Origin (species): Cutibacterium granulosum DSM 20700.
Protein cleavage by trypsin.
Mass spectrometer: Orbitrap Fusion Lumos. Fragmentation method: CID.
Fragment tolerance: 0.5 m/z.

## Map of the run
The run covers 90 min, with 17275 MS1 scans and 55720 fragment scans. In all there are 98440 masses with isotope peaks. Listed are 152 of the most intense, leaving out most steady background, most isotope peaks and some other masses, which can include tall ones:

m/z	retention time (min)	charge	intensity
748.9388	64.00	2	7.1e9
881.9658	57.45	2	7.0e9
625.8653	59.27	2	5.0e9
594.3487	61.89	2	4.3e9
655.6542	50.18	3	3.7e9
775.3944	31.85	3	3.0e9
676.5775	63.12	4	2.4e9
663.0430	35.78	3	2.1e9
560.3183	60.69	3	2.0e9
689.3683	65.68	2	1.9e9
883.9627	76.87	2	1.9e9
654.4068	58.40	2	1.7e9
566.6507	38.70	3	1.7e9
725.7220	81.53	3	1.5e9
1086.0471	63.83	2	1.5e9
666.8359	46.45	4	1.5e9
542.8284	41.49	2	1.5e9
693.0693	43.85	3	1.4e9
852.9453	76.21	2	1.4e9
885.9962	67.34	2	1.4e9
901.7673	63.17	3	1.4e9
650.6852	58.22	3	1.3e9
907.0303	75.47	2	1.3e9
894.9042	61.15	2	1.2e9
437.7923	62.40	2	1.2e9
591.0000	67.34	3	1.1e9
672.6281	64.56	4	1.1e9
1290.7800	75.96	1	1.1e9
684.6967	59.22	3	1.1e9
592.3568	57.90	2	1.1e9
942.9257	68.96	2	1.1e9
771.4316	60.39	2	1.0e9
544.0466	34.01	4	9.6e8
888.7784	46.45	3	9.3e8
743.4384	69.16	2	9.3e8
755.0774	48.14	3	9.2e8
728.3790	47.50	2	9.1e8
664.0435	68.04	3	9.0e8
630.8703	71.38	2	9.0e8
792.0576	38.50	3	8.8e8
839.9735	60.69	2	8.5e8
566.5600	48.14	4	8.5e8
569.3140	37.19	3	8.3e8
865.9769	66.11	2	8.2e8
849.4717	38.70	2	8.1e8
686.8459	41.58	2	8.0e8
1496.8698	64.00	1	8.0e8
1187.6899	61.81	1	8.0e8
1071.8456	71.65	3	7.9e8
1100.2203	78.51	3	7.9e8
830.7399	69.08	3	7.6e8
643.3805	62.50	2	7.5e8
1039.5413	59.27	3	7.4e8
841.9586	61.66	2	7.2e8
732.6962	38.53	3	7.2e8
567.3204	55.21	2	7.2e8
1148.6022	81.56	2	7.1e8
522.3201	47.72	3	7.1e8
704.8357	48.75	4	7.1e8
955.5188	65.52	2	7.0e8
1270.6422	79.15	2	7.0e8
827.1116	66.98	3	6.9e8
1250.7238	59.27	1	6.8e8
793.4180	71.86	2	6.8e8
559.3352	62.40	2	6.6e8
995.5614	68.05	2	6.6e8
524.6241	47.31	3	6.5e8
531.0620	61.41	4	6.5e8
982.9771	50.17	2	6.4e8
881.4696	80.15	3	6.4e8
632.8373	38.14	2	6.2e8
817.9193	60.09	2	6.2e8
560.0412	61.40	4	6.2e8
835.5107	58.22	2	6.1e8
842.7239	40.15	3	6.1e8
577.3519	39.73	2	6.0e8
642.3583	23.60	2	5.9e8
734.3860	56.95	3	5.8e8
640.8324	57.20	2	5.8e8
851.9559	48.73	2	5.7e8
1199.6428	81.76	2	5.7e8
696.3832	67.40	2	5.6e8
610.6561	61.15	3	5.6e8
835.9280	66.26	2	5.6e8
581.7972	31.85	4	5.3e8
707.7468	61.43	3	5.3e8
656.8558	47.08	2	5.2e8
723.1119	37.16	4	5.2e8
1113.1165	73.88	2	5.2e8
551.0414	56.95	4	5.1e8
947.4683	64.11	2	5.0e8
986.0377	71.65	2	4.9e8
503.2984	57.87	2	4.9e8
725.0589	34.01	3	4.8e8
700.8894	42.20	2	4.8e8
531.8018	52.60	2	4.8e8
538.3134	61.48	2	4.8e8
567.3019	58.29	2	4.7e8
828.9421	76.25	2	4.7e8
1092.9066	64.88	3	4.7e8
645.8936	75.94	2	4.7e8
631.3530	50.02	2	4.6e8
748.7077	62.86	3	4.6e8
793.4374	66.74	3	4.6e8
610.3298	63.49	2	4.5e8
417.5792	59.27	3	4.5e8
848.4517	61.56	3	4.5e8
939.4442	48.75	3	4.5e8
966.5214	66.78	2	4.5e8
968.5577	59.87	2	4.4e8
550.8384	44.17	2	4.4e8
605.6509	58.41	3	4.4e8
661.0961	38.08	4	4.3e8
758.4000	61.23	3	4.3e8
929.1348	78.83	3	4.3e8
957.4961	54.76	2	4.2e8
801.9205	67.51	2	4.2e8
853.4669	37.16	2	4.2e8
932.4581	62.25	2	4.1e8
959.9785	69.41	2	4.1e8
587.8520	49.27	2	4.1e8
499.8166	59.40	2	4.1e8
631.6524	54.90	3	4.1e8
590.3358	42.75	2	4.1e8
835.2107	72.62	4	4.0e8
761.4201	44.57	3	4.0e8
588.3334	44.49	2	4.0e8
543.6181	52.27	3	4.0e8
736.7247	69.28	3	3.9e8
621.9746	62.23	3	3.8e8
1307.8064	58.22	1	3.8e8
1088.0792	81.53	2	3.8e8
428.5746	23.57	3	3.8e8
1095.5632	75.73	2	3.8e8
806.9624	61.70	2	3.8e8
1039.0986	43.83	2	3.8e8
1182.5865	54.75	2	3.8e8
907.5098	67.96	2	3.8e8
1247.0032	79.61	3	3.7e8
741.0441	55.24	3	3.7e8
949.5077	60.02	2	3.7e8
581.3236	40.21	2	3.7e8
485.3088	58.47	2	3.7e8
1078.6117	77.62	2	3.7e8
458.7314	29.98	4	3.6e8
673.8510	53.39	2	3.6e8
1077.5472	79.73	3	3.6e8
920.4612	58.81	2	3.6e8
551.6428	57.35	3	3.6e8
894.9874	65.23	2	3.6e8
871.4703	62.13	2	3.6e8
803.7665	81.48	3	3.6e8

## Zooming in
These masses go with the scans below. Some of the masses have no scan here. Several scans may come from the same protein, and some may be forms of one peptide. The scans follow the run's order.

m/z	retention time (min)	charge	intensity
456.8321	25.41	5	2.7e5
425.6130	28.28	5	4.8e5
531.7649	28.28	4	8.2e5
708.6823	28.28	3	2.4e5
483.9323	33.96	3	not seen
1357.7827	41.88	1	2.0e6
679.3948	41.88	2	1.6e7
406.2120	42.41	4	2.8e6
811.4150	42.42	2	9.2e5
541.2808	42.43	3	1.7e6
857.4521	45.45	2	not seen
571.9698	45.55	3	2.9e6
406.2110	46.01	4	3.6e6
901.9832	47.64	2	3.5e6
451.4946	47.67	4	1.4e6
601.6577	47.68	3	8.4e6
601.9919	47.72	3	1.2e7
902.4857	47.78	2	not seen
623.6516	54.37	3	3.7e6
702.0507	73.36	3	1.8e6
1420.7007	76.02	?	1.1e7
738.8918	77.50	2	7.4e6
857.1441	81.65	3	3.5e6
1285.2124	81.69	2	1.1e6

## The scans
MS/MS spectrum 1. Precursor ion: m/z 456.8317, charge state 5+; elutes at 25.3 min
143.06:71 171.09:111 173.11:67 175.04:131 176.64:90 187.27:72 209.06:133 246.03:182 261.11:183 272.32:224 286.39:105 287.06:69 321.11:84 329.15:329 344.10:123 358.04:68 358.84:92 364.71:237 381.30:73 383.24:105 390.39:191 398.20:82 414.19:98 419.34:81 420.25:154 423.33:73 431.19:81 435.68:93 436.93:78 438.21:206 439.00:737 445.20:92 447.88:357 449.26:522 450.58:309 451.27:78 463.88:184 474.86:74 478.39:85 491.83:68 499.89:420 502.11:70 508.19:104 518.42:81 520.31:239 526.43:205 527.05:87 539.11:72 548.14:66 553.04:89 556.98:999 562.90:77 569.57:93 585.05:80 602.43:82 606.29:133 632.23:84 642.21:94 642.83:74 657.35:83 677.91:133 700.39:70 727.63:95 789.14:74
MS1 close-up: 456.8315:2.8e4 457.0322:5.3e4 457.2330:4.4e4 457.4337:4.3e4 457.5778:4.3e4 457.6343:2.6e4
Sequences that fit:
* RYEAHAVVADVAHTGFTGHNK (very high)
Source protein: Ribonuclease 3 (rnc, U1GER9)
Fragment annotation: 556.98 [b10++], 449.26 [b3+], 329.15 [b5++], 520.31 [b4+], 364.71 [b6++], 438.21 [y4-NH3+], 463.88 [b8++], 261.11 [y2+], 677.91 [y13++], 606.29 [b11++], 727.63 [y14++], 642.21 [b12++ or y12++], 657.35 [b5+], 398.20 [y3+], 431.19 [b3-H2O+ or y8++], 585.05 [y11++], 700.39 [a6+]

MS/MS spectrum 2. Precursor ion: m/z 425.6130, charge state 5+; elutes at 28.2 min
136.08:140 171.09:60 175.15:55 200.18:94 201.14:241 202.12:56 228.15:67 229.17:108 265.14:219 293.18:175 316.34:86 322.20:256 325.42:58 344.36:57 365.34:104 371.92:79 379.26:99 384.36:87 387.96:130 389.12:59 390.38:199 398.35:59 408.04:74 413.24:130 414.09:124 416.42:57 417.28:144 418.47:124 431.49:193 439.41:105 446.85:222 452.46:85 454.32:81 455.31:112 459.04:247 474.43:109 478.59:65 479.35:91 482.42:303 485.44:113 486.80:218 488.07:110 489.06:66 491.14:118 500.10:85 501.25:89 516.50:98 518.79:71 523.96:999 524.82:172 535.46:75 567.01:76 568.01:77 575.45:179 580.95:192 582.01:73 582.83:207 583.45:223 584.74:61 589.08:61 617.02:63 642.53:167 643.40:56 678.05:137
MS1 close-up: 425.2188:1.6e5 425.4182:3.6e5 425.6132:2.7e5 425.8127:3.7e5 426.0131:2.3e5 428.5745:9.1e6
Against scan 1, this peptide measures about 156.09 Da lighter. The peaks in common include that scan's y3+, y11++ and y13++. Shifted by that mass: that scan's b3+ to 293.18 (b2+ here), b5+ to 501.25 (b4+ here).
Sequences that fit:
* YEAHAVVADVAHTGFTGHNK (very high)
Source protein: Ribonuclease 3 (rnc, U1GER9)
Fragment annotation: 523.96 [b15+++], 265.14 [a2+], 293.18 [b2+], 642.53 [y12++], 136.08 [Imm-Y], 678.05 [y13++], 455.31 [y4+], 501.25 [b4+], 535.46 [y10++], 228.15 [y4++], 584.74 [y11++], 398.35 [y3+]

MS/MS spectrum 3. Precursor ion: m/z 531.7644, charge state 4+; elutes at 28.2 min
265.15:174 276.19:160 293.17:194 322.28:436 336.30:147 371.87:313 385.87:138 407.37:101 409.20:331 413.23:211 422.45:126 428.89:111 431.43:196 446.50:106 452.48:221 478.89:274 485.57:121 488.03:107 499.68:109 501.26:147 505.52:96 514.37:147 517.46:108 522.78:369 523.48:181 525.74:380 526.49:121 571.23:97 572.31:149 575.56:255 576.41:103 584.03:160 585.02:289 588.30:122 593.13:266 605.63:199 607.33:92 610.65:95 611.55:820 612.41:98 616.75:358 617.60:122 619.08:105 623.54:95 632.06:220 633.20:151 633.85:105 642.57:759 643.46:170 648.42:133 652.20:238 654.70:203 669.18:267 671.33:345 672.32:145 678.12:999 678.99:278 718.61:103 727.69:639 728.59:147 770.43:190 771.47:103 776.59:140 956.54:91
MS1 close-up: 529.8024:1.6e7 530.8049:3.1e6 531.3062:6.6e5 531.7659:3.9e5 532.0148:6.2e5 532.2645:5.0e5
Same neutral mass as scan 2, at another charge and at about the same time. The peaks in common include that scan's b2+, b4+, y11++, y12++ and y13++.
Sequences that fit:
* YEAHAVVADVAHTGFTGHNK (very high)
Source protein: Ribonuclease 3 (rnc, U1GER9)
Fragment annotation: 678.12 [y13++], 611.55 [y18+++], 642.57 [y12++], 727.69 [y14++], 671.33 [b6+], 585.02 [y11++], 478.89 [b9++], 293.17 [b2+], 770.43 [b7+], 265.15 [a2+], 572.31 [b5+], 501.26 [b4+], 336.30 [b6++ or a3+], 672.32 [b6+ 13C], 385.87 [b7++], 771.47 [b7+ 13C], 956.54 [b9+]

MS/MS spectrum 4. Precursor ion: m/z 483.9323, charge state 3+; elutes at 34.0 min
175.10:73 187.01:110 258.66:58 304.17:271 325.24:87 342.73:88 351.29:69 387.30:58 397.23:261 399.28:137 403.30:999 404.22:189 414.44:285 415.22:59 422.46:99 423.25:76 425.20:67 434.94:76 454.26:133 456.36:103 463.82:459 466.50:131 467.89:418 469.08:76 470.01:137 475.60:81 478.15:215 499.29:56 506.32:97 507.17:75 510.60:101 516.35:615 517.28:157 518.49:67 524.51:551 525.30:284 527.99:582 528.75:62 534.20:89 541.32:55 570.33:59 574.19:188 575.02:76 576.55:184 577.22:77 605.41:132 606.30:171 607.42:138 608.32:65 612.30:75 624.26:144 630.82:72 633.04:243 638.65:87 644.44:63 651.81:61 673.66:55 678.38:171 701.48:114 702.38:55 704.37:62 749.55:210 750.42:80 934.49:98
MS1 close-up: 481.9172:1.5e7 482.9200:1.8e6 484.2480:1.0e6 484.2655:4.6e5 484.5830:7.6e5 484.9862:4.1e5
Sequences that fit:
* ADAHLVAAGQLVER (very high)
Source protein: Glycosyl transferase, group 1 (H641_07417, U1GC30)
Fragment annotation: 403.30 [y3+], 516.35 [y4+], 524.51 [b11++], 467.89 [b10++], 304.17 [y2+], 478.15 [precursor-H2O+++], 749.55 [b8+], 404.22 [y3+ 13C], 574.19 [b12++], 678.38 [b7+], 517.28 [y4+ 13C], 701.48 [y6+], 187.01 [b2+], 422.46 [y8++], 934.49 [b10+], 638.65 [b13++], 750.42 [b8+ 13C], 175.10 [y1+], 351.29 [y6++], 644.44 [y5+], 258.66 [y4++], 499.29 [y4-NH3+], 702.38 [y6+ 13C]

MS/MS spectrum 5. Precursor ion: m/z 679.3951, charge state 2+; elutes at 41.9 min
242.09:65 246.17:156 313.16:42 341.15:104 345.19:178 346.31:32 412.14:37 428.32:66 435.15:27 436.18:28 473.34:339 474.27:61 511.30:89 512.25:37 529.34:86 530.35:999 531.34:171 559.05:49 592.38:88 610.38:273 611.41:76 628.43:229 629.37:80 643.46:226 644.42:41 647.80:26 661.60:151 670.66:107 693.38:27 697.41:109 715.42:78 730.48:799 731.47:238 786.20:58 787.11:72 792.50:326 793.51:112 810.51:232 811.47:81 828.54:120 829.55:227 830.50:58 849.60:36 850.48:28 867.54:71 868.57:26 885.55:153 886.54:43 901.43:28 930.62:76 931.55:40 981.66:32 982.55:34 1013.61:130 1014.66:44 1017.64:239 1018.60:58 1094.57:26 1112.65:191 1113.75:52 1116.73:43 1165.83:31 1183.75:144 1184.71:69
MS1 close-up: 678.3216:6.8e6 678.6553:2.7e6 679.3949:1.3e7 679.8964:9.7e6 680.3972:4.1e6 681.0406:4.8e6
Sequences that fit:
* AAVVSTVSLGQVAR (very high)
Source protein: Ribonuclease 3 (rnc, U1GER9)
Fragment annotation: 530.35 [y5+], 730.48 [y7+], 473.34 [y4+], 610.38 [b7-H2O+], 1017.64 [y10+], 731.47 [y7+ 13C], 810.51 [b9-H2O+], 628.43 [b7+], 829.55 [y8+], 643.46 [y6+], 1112.65 [b12+], 345.19 [y3+], 531.34 [y5+ 13C], 246.17 [y2+], 885.55 [b10+], 1183.75 [b13+], 1013.61 [b11+], 828.54 [b9+], 697.41 [b8-H2O+], 670.66 [precursor-H2O++], 341.15 [b4+], 511.30 [b6-H2O+], 529.34 [b6+], 811.47 [b9-H2O+ 13C], 629.37 [b7+ 13C], 715.42 [b8+], 611.41 [b7-H2O+ 13C], 930.62 [y9+], 867.54 [b10-H2O+], 1184.71 [b13+ 13C], 428.32 [b5+], 242.09 [b3+], 474.27 [y4+ 13C], 1018.60 [y10+ 13C], 830.50 [y8+ 13C], 1113.75 [b12+ 13C], 559.05 [y11++], 1014.66 [b11+ 13C], 1116.73 [y11+], 886.54 [b10+ 13C], 644.42 [y6+ 13C], 931.55 [y9+ 13C], 1165.83 [b13-H2O+], 868.57 [b10-H2O+ 13C]

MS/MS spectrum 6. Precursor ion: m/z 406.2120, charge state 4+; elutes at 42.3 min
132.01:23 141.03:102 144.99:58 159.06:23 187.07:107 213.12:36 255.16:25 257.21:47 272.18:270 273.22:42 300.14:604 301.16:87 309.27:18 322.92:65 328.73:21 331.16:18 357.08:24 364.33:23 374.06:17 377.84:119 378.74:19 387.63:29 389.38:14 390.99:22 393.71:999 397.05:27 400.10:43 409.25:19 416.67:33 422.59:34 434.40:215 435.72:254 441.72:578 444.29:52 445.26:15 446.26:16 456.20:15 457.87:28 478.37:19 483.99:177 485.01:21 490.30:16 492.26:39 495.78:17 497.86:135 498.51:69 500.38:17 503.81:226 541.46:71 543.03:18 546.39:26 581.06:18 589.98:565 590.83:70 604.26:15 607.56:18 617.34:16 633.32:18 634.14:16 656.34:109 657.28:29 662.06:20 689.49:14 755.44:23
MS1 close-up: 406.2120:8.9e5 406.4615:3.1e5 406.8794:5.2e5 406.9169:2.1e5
Sequences that fit:
* LWGSPDVIHAHFSR (very high)
Source protein: Glycosyl transferase, group 1 (H641_07417, U1GC30)
Fragment annotation: 393.71 [y10+++], 300.14 [b2+], 441.72 [y12+++], 589.98 [y10++], 272.18 [a2+], 435.72 [y12-H2O+++], 434.40 [y7++], 483.99 [y8++], 377.84 [y6++], 656.34 [b6+], 444.29 [b4+], 657.28 [b6+ 13C], 546.39 [y4+], 159.06 [Imm-W], 755.44 [b7+], 445.26 [b4+ 13C]

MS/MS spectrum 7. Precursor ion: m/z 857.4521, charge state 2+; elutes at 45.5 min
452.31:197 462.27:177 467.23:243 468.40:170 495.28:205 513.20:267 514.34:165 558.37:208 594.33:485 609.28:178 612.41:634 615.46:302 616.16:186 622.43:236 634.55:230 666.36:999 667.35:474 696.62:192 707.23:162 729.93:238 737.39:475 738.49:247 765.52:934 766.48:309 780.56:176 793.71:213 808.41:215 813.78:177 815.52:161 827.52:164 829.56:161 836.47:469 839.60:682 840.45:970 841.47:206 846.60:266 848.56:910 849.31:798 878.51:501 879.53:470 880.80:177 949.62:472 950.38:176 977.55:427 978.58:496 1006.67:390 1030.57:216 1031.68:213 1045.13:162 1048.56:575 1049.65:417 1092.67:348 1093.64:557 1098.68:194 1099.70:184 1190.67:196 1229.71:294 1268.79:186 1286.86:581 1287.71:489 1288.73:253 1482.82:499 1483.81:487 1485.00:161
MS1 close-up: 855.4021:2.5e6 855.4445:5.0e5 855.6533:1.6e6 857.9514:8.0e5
Sequences that fit:
* ALATAGHDVLVGYVDGR (very high)
Source protein: Glycosyl transferase, group 1 (H641_07417, U1GC30)
Fragment annotation: 666.36 [y6+], 765.52 [y7+], 848.56 [precursor-H2O++], 1286.86 [y12+], 1048.56 [b11+], 878.51 [y8+], 1482.82 [b15+], 1287.71 [y12+ 13C], 1483.81 [b15+ 13C], 737.39 [b8+], 667.35 [y6+ 13C], 949.62 [b10+], 836.47 [b9+], 977.55 [y9+], 1049.65 [b11+ 13C], 1092.67 [y10+], 766.48 [y7+ 13C], 615.46 [y11++], 1229.71 [y11+], 738.49 [b8+ 13C], 467.23 [b6-H2O+], 729.93 [y14++], 622.43 [b7+], 1030.57 [b11-H2O+], 1268.79 [b13+], 609.28 [y5+]

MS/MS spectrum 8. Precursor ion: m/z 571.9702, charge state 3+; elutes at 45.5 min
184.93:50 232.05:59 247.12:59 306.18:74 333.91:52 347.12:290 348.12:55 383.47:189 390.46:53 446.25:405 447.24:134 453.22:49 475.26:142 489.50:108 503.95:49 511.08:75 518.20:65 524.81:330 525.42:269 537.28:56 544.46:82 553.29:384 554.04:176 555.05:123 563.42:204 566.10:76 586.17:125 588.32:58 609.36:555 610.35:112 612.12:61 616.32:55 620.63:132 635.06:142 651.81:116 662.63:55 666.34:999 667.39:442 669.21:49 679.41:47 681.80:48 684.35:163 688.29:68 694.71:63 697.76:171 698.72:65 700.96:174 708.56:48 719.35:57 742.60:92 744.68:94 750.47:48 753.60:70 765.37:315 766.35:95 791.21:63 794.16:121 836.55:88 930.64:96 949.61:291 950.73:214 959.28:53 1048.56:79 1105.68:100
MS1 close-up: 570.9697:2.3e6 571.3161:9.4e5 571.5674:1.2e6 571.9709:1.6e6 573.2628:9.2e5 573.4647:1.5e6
The same neutral mass as scan 7, at another charge and at about the same time. Recurring here: that scan's b9+, b10+, b11+, y5+, y6+ and y7+.
Sequences that fit:
* ALATAGHDVLVGYVDGR (very high)
Source protein: Glycosyl transferase, group 1 (H641_07417, U1GC30)
Fragment annotation: 666.34 [y6+], 609.36 [y5+], 667.39 [y6+ 13C], 446.25 [y4+], 553.29 [b12++], 524.81 [b11++], 765.37 [y7+], 949.61 [b10+], 347.12 [y3+], 950.73 [b10+ 13C], 383.47 [y7++], 684.35 [b14++], 475.26 [b10++], 635.06 [b13++ or y12-H2O++], 447.24 [y4+ 13C], 610.35 [y5+ 13C], 489.50 [y9++], 1105.68 [b12+], 766.35 [y7+ 13C], 836.55 [b9+], 544.46 [b12-H2O++], 1048.56 [b11+], 232.05 [y2+], 719.35 [b8-H2O+], 679.41 [y13++]

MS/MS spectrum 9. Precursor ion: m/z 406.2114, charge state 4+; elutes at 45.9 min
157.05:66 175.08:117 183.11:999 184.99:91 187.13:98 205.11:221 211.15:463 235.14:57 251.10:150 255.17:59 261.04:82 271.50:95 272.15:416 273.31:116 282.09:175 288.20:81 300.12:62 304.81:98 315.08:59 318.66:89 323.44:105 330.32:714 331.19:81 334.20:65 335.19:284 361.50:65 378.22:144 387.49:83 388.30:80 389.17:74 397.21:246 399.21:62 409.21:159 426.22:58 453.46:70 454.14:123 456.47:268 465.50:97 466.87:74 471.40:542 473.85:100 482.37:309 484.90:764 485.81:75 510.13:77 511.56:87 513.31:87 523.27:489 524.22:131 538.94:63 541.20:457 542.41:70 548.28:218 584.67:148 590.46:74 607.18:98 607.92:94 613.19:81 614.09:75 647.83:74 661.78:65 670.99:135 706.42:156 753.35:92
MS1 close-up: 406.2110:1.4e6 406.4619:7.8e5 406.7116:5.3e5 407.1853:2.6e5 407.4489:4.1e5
Sequences that fit:
* LWGSPDVIHAHFSR (moderate)
Source protein: Glycosyl transferase, group 1 (H641_07417, U1GC30), if the peptide is right
Fragment annotation: 523.27 [b5-H2O+], 541.20 [b5+ or y9++], 272.15 [a2+], 205.11 [y3++], 282.09 [b2-H2O+], 409.21 [y3+], 378.22 [b7++], 524.22 [b5-H2O+ 13C], 175.08 [y1+], 607.18 [b11++], 157.05 [y1-H2O+], 661.78 [y12++], 538.94 [b10++], 300.12 [b2+]

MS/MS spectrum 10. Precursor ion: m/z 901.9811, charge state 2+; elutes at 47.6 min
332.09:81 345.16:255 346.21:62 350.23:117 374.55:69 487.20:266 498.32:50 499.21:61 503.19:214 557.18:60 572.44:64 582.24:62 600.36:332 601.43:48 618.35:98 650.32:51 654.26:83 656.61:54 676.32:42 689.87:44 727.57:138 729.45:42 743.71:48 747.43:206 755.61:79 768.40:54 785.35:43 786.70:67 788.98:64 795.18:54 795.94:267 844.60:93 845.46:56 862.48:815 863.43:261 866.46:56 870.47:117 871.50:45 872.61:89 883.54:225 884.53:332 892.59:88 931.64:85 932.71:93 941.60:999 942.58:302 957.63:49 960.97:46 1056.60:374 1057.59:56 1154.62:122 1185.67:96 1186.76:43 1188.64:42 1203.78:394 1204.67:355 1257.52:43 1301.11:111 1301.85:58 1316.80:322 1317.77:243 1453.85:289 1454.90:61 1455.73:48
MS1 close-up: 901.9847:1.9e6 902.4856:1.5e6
Sequences that fit:
* LVHHLFDPLIDEAQR (very high)
Source protein: Ribonuclease 3 (rnc, U1GER9)
Fragment annotation: 941.60 [y8+], 862.48 [b7+], 1203.78 [y10+], 1056.60 [y9+], 1204.67 [y10+ 13C], 600.36 [b5+], 1316.80 [y11+], 942.58 [y8+ 13C], 1453.85 [y12+], 795.94 [y13++], 487.20 [b4+], 863.43 [b7+ 13C], 1317.77 [y11+ 13C], 503.19 [y4+], 747.43 [b6+], 727.57 [y12++], 350.23 [b3+], 618.35 [y5+], 1185.67 [b10+], 844.60 [y7+], 931.64 [a8+], 332.09 [b3-H2O+], 572.44 [a5+], 582.24 [b5-H2O+], 1454.90 [y12+ 13C], 1057.59 [y9+ 13C], 729.45 [b6-H2O+]

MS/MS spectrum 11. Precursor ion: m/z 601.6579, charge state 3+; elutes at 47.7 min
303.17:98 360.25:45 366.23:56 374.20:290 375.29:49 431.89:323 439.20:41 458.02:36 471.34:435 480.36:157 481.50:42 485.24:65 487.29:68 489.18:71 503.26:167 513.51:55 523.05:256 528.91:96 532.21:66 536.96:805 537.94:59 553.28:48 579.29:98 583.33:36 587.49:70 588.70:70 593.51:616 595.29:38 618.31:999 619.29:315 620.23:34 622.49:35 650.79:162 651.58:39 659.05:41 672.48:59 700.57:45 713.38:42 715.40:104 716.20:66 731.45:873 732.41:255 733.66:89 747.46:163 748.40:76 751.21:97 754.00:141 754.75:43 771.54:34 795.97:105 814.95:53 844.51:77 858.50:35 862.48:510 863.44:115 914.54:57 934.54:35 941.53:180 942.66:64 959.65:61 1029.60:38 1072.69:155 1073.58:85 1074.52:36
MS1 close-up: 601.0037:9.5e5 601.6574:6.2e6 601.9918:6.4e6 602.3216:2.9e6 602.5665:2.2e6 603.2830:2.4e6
Same neutral mass as scan 10, at another charge and at about the same time. Recurring here: scan 10's b4+, b6+, b7+, y4+, y5+, y8+ and y13++.
Sequences that fit:
* LVHHLFDPLIDEAQR (very high)
Source protein: Ribonuclease 3 (rnc, U1GER9)
Fragment annotation: 618.31 [y5+], 731.45 [y6+], 536.96 [b9++], 593.51 [b10++], 862.48 [b7+], 471.34 [y8++], 431.89 [b7++], 619.29 [y5+ 13C], 374.20 [y3+], 732.41 [y6+ 13C], 941.53 [y8+], 503.26 [y4+], 747.46 [b6+], 650.79 [b11++], 480.36 [b8++], 1072.69 [b9+], 863.44 [b7+ 13C], 795.97 [y13++], 715.40 [b12++], 303.17 [y2+], 751.21 [b13++], 528.91 [y9++], 1073.58 [b9+ 13C], 748.40 [b6+ 13C], 487.29 [b4+], 942.66 [y8+ 13C], 959.65 [b8+], 366.23 [y6++], 814.95 [b14++], 375.29 [y3+ 13C], 713.38 [y6-H2O+], 659.05 [y11++]

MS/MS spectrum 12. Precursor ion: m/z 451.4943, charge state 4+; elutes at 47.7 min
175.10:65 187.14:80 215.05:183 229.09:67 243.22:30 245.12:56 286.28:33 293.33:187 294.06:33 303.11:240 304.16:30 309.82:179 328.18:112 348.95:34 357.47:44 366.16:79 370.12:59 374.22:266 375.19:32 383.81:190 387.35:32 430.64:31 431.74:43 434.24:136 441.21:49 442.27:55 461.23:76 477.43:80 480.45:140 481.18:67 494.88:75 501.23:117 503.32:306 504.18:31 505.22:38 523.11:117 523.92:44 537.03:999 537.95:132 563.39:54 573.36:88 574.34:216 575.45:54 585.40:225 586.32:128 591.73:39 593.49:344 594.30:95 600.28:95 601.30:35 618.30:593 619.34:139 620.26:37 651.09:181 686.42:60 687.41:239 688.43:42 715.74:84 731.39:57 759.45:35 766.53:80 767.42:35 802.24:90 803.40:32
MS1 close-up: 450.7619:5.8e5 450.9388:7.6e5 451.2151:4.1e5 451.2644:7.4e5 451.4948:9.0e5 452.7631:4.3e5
The same neutral mass as scan 11, at another charge and at about the same time. Shared peaks include scan 11's b10++, b11++, b12++, y2+, y3+, y4+, y5+ and y6+.
Sequences that fit:
* LVHHLFDPLIDEAQR (very high)
Source protein: Ribonuclease 3 (rnc, U1GER9)
Fragment annotation: 537.03 [b9++], 618.30 [y5+], 593.49 [b10++], 503.32 [y4+], 374.22 [y3+], 303.11 [y2+], 651.09 [b11++], 309.82 [y5++], 480.45 [b8++], 619.34 [y5+ 13C], 501.23 [b13+++], 600.28 [b5+ or y5-H2O+], 715.74 [b12++], 477.43 [b12+++], 175.10 [y1+], 731.39 [y6+], 431.74 [b7++], 375.19 [y3+ 13C], 504.18 [y4+ 13C]

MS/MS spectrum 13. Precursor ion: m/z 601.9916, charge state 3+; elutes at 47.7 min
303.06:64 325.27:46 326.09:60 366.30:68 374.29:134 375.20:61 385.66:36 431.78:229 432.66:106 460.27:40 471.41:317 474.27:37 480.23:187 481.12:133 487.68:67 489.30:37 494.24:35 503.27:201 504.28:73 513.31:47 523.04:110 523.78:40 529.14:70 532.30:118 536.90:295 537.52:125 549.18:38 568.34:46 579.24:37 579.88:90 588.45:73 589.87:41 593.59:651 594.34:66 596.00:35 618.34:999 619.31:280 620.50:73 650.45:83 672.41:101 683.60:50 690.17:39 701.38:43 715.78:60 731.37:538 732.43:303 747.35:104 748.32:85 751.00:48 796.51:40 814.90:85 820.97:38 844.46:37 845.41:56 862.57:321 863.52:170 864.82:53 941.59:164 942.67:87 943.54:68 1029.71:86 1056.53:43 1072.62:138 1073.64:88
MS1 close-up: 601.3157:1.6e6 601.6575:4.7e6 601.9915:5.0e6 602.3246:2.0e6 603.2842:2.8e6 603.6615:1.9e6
Sequences that fit:
* LVHHLFDPLIDEAQR as its M+1 isotope (very high)
Source protein: Ribonuclease 3 (rnc, U1GER9)
Fragment annotation: 618.34 [y5+], 593.59 [b10++], 731.37 [y6+], 862.57 [b7+], 471.41 [y8++], 732.43 [y6+ 13C], 536.90 [b9++], 619.31 [y5+ 13C], 431.78 [b7++], 503.27 [y4+], 480.23 [b8++], 863.52 [b7+ 13C], 941.59 [y8+], 1072.62 [b9+], 374.29 [y3+], 747.35 [b6+], 1073.64 [b9+ 13C], 942.67 [y8+ 13C], 814.90 [b14++], 504.28 [y4+ 13C], 366.30 [y6++], 751.00 [b13++], 1056.53 [y9+]

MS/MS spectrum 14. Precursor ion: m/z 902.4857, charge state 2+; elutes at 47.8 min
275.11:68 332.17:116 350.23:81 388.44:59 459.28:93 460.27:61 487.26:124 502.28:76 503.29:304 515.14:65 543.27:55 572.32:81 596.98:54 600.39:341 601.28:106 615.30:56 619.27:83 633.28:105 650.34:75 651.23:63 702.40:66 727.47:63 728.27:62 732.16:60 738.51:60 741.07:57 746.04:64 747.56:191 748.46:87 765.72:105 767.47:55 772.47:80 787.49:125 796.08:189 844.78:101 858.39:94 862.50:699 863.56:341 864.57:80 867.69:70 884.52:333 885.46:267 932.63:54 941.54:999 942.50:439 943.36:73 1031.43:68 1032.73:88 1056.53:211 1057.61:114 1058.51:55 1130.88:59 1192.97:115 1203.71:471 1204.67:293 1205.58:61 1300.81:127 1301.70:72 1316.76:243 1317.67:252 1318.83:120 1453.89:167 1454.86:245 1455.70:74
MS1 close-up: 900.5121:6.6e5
Sequences that fit:
* LVHHLFDPLIDEAQR as its M+1 isotope (very high)
Source protein: Ribonuclease 3 (rnc, U1GER9)
Fragment annotation: 941.54 [y8+], 862.50 [b7+], 1203.71 [y10+], 942.50 [y8+ 13C], 600.39 [b5+], 863.56 [b7+ 13C], 503.29 [y4+], 1204.67 [y10+ 13C], 1317.67 [y11+ 13C], 1316.76 [y11+], 1056.53 [y9+], 747.56 [b6+], 796.08 [y13++], 1453.89 [y12+], 1300.81 [b11+], 487.26 [b4+], 332.17 [b3-H2O+], 1057.61 [y9+ 13C], 459.28 [a4+], 748.46 [b6+ 13C], 350.23 [b3+], 572.32 [a5+], 1301.70 [b11+ 13C], 727.47 [y12++]

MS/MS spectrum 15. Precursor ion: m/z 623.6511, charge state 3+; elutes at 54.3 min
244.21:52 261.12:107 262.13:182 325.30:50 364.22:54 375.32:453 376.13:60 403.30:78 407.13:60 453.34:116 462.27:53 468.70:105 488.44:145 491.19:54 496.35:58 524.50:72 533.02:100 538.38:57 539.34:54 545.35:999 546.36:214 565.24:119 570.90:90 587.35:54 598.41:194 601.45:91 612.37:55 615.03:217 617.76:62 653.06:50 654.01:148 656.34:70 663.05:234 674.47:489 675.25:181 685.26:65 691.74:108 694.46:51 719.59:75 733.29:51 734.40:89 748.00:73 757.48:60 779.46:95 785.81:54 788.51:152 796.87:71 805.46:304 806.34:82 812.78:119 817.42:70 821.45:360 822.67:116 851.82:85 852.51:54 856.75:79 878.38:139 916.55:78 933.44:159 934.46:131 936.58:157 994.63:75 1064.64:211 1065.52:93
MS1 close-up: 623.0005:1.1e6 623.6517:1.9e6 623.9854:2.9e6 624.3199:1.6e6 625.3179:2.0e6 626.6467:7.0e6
Sequences that fit:
* INAEHPGTIMMEGLLSR (very high)
Source protein: Glycosyl transferase, group 1 (H641_07417, U1GC30)
Fragment annotation: 545.35 [y5+], 674.47 [y6+], 375.32 [y3+], 821.45 [y15++], 805.46 [y7+], 663.05 [b12++], 546.36 [y5+ 13C], 1064.64 [b10+], 598.41 [b11++], 262.13 [y2+], 933.44 [b9+], 936.58 [y8+], 788.51 [y7-NH3+], 654.01 [b12-H2O++], 488.44 [y4+], 878.38 [y16++], 565.24 [b5+], 691.74 [b13++], 468.70 [y8++], 533.02 [b10++], 1065.52 [b10+ 13C], 806.34 [y7+ 13C], 916.55 [b9-NH3+], 403.30 [y7++], 719.59 [b7+], 748.00 [b14++], 656.34 [y6-H2O+], 376.13 [y3+ 13C], 244.21 [y2-H2O+], 653.06 [y12++]

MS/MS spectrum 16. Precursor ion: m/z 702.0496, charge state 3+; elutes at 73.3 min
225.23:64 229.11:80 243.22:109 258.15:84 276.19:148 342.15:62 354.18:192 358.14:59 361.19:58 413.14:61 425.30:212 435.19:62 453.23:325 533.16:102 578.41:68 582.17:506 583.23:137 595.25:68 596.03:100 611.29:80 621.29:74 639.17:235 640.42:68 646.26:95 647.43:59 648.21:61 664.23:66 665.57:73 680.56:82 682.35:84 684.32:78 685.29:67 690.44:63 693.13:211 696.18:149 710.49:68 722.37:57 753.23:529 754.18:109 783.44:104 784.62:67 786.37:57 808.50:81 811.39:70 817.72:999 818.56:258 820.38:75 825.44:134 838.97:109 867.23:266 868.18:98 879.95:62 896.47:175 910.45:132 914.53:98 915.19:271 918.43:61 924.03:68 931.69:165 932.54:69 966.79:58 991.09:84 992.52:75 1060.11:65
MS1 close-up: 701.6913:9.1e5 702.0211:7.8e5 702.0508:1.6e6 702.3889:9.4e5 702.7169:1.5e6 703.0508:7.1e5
Sequences that fit:
* ELEVEIDPQLLDLALTHR (very high)
Source protein: Ribonuclease 3 (rnc, U1GER9)
Fragment annotation: 817.72 [y14++], 753.23 [y13++], 582.17 [b5-H2O+ or y10-NH3++], 453.23 [b4-H2O+], 867.23 [y15++], 639.17 [y11++], 354.18 [b3-H2O+], 931.69 [y16++], 825.44 [y7+], 243.22 [b2+], 808.50 [y7-NH3+ or y14-H2O++], 710.49 [y6+]

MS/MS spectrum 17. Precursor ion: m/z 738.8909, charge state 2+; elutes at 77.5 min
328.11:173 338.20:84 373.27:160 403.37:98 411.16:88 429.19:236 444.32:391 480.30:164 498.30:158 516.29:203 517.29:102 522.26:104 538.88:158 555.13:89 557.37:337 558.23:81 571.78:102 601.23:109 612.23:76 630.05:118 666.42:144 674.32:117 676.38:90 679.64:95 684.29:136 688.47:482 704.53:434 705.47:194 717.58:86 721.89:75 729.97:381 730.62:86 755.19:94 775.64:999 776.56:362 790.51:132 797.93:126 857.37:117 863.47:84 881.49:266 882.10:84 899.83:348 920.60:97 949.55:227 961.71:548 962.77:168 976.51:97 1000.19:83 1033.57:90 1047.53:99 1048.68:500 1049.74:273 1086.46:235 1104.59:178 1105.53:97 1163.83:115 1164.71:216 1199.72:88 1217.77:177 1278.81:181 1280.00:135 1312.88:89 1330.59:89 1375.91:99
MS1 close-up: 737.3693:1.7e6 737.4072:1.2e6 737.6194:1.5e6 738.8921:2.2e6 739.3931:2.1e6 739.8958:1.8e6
Sequences that fit:
* TPDDSWAFLALLK (very high)
Source protein: Ribonuclease 3 (rnc, U1GER9)
Fragment annotation: 775.64 [y7+], 961.71 [y8+], 1048.68 [y9+], 688.47 [y12++], 704.53 [y6+], 444.32 [y4+], 729.97 [precursor-H2O++], 776.56 [y7+ 13C], 557.37 [y5+], 1049.74 [y9+ 13C], 429.19 [b4+], 1086.46 [b10-H2O+], 516.29 [b5+], 705.47 [y6+ 13C], 1278.81 [y11+], 1104.59 [b10+], 1217.77 [b11+], 962.77 [y8+ 13C], 373.27 [y3+], 498.30 [b5-H2O+], 684.29 [b6-H2O+], 1280.00 [y11+ 13C], 1163.83 [y10+], 1375.91 [y12+], 920.60 [b8+], 1105.53 [b10+ 13C], 1033.57 [b9+], 1330.59 [b12+], 411.16 [b4-H2O+], 1199.72 [b11-H2O+], 558.23 [y5+ 13C]

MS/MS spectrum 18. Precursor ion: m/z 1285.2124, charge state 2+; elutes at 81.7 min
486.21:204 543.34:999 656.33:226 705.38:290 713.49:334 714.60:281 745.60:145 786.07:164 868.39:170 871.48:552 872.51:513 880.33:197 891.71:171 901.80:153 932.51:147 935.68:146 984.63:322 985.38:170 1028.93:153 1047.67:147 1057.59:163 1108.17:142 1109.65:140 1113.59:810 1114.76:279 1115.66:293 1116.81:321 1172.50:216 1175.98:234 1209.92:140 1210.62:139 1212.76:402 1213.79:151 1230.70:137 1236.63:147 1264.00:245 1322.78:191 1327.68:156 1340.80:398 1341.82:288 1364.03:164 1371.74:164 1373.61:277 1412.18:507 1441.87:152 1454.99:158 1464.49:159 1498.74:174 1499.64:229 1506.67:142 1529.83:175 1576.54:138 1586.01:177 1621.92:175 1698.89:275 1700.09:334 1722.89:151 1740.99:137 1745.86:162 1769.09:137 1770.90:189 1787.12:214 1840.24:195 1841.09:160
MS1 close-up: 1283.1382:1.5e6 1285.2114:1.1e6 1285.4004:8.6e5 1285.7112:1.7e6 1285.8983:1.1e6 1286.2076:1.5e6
Sequences that fit:
* TSILADTTEALLGAVELSAGLPSALR (high)
Source protein: Ribonuclease 3 (rnc, U1GER9)
Fragment annotation: 543.34 [y5+], 1113.59 [y11+], 871.48 [y9+], 1212.76 [y12+], 1340.80 [y14+], 713.49 [y7+], 1700.09 [b17+ 13C], 984.63 [y10+], 1341.82 [y14+ 13C], 1114.76 [y11+ 13C], 1698.89 [b17+], 656.33 [y6+], 486.21 [b5+], 1322.78 [y14-H2O+], 1213.79 [y12+ 13C], 932.51 [b9+]

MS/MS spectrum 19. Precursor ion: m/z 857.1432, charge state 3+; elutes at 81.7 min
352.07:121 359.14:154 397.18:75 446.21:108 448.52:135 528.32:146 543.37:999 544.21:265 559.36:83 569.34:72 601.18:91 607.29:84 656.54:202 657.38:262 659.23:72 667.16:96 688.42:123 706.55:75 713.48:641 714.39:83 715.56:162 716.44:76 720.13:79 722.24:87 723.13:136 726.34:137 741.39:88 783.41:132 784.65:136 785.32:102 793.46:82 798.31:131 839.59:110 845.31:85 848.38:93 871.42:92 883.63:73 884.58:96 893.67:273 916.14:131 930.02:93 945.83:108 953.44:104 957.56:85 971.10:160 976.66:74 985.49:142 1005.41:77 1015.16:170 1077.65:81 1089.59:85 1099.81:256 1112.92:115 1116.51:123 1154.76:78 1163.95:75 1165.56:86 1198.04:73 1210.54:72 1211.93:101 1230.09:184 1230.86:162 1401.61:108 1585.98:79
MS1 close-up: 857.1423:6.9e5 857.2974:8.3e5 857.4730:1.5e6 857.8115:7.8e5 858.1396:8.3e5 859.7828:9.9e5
The same neutral mass as scan 18, in a different charge state and at about the same time. The peaks in common include that scan's y5+, y6+, y7+ and y9+.
Sequences that fit:
* TSILADTTEALLGAVELSAGLPSALR (very high)
Source protein: Ribonuclease 3 (rnc, U1GER9)
Fragment annotation: 543.37 [y5+], 713.48 [y7+], 893.67 [b18++], 544.21 [y5+ 13C], 656.54 [y6+], 359.14 [y3+], 985.49 [b10-H2O+ or y20++], 784.65 [y8+ or b16-H2O++], 1116.51 [b11+], 446.21 [y4+], 871.42 [y9+], 601.18 [b6+], 957.56 [b20++], 714.39 [y7+ 13C], 793.46 [b16++], 720.13 [b15-H2O++], 1585.98 [b16+], 397.18 [b4-H2O+], 1198.04 [b25++]

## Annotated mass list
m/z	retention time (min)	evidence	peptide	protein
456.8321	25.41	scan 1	RYEAHAVVADVAHTGFTGHNK	rnc
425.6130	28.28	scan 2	YEAHAVVADVAHTGFTGHNK	rnc
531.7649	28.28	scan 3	YEAHAVVADVAHTGFTGHNK	rnc
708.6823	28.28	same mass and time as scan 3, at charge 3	YEAHAVVADVAHTGFTGHNK	rnc
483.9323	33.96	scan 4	ADAHLVAAGQLVER	Glycosyl transferase, group 1 (U1GC30)
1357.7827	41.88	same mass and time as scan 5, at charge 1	AAVVSTVSLGQVAR	rnc
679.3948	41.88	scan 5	AAVVSTVSLGQVAR	rnc
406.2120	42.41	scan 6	LWGSPDVIHAHFSR	Glycosyl transferase, group 1 (U1GC30)
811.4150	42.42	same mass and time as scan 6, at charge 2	LWGSPDVIHAHFSR	Glycosyl transferase, group 1 (U1GC30)
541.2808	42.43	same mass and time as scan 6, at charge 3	LWGSPDVIHAHFSR	Glycosyl transferase, group 1 (U1GC30)
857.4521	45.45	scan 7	ALATAGHDVLVGYVDGR	Glycosyl transferase, group 1 (U1GC30)
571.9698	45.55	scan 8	ALATAGHDVLVGYVDGR	Glycosyl transferase, group 1 (U1GC30)
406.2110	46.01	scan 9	LWGSPDVIHAHFSR (uncertain)	Glycosyl transferase, group 1 (U1GC30), if the peptide is right
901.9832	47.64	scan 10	LVHHLFDPLIDEAQR	rnc
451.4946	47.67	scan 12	LVHHLFDPLIDEAQR	rnc
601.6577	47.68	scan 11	LVHHLFDPLIDEAQR	rnc
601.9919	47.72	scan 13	LVHHLFDPLIDEAQR as its M+1 isotope	rnc
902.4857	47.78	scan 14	LVHHLFDPLIDEAQR as its M+1 isotope	rnc
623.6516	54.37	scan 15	INAEHPGTIMMEGLLSR	Glycosyl transferase, group 1 (U1GC30)
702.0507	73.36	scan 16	ELEVEIDPQLLDLALTHR	rnc
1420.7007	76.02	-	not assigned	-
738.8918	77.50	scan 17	TPDDSWAFLALLK	rnc
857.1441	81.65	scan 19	TSILADTTEALLGAVELSAGLPSALR	rnc
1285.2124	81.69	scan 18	TSILADTTEALLGAVELSAGLPSALR	rnc

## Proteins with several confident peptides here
- Scans 1, 2, 3, 5, 10, 11, 12, 13, 14, 16, 17, 18 and 19: 7 peptides of Ribonuclease 3 (rnc, U1GER9). These scans cover residues 12-42, 90-103, 126-166 and 203-223 of its 244 residues.
- Scans 4, 6, 7, 8 and 15: 4 peptides of Glycosyl transferase, group 1 (H641_07417, U1GC30). These scans cover residues 28-44, 97-110, 213-226 and 267-283 of its 393 residues. Scan 9 may belong here too.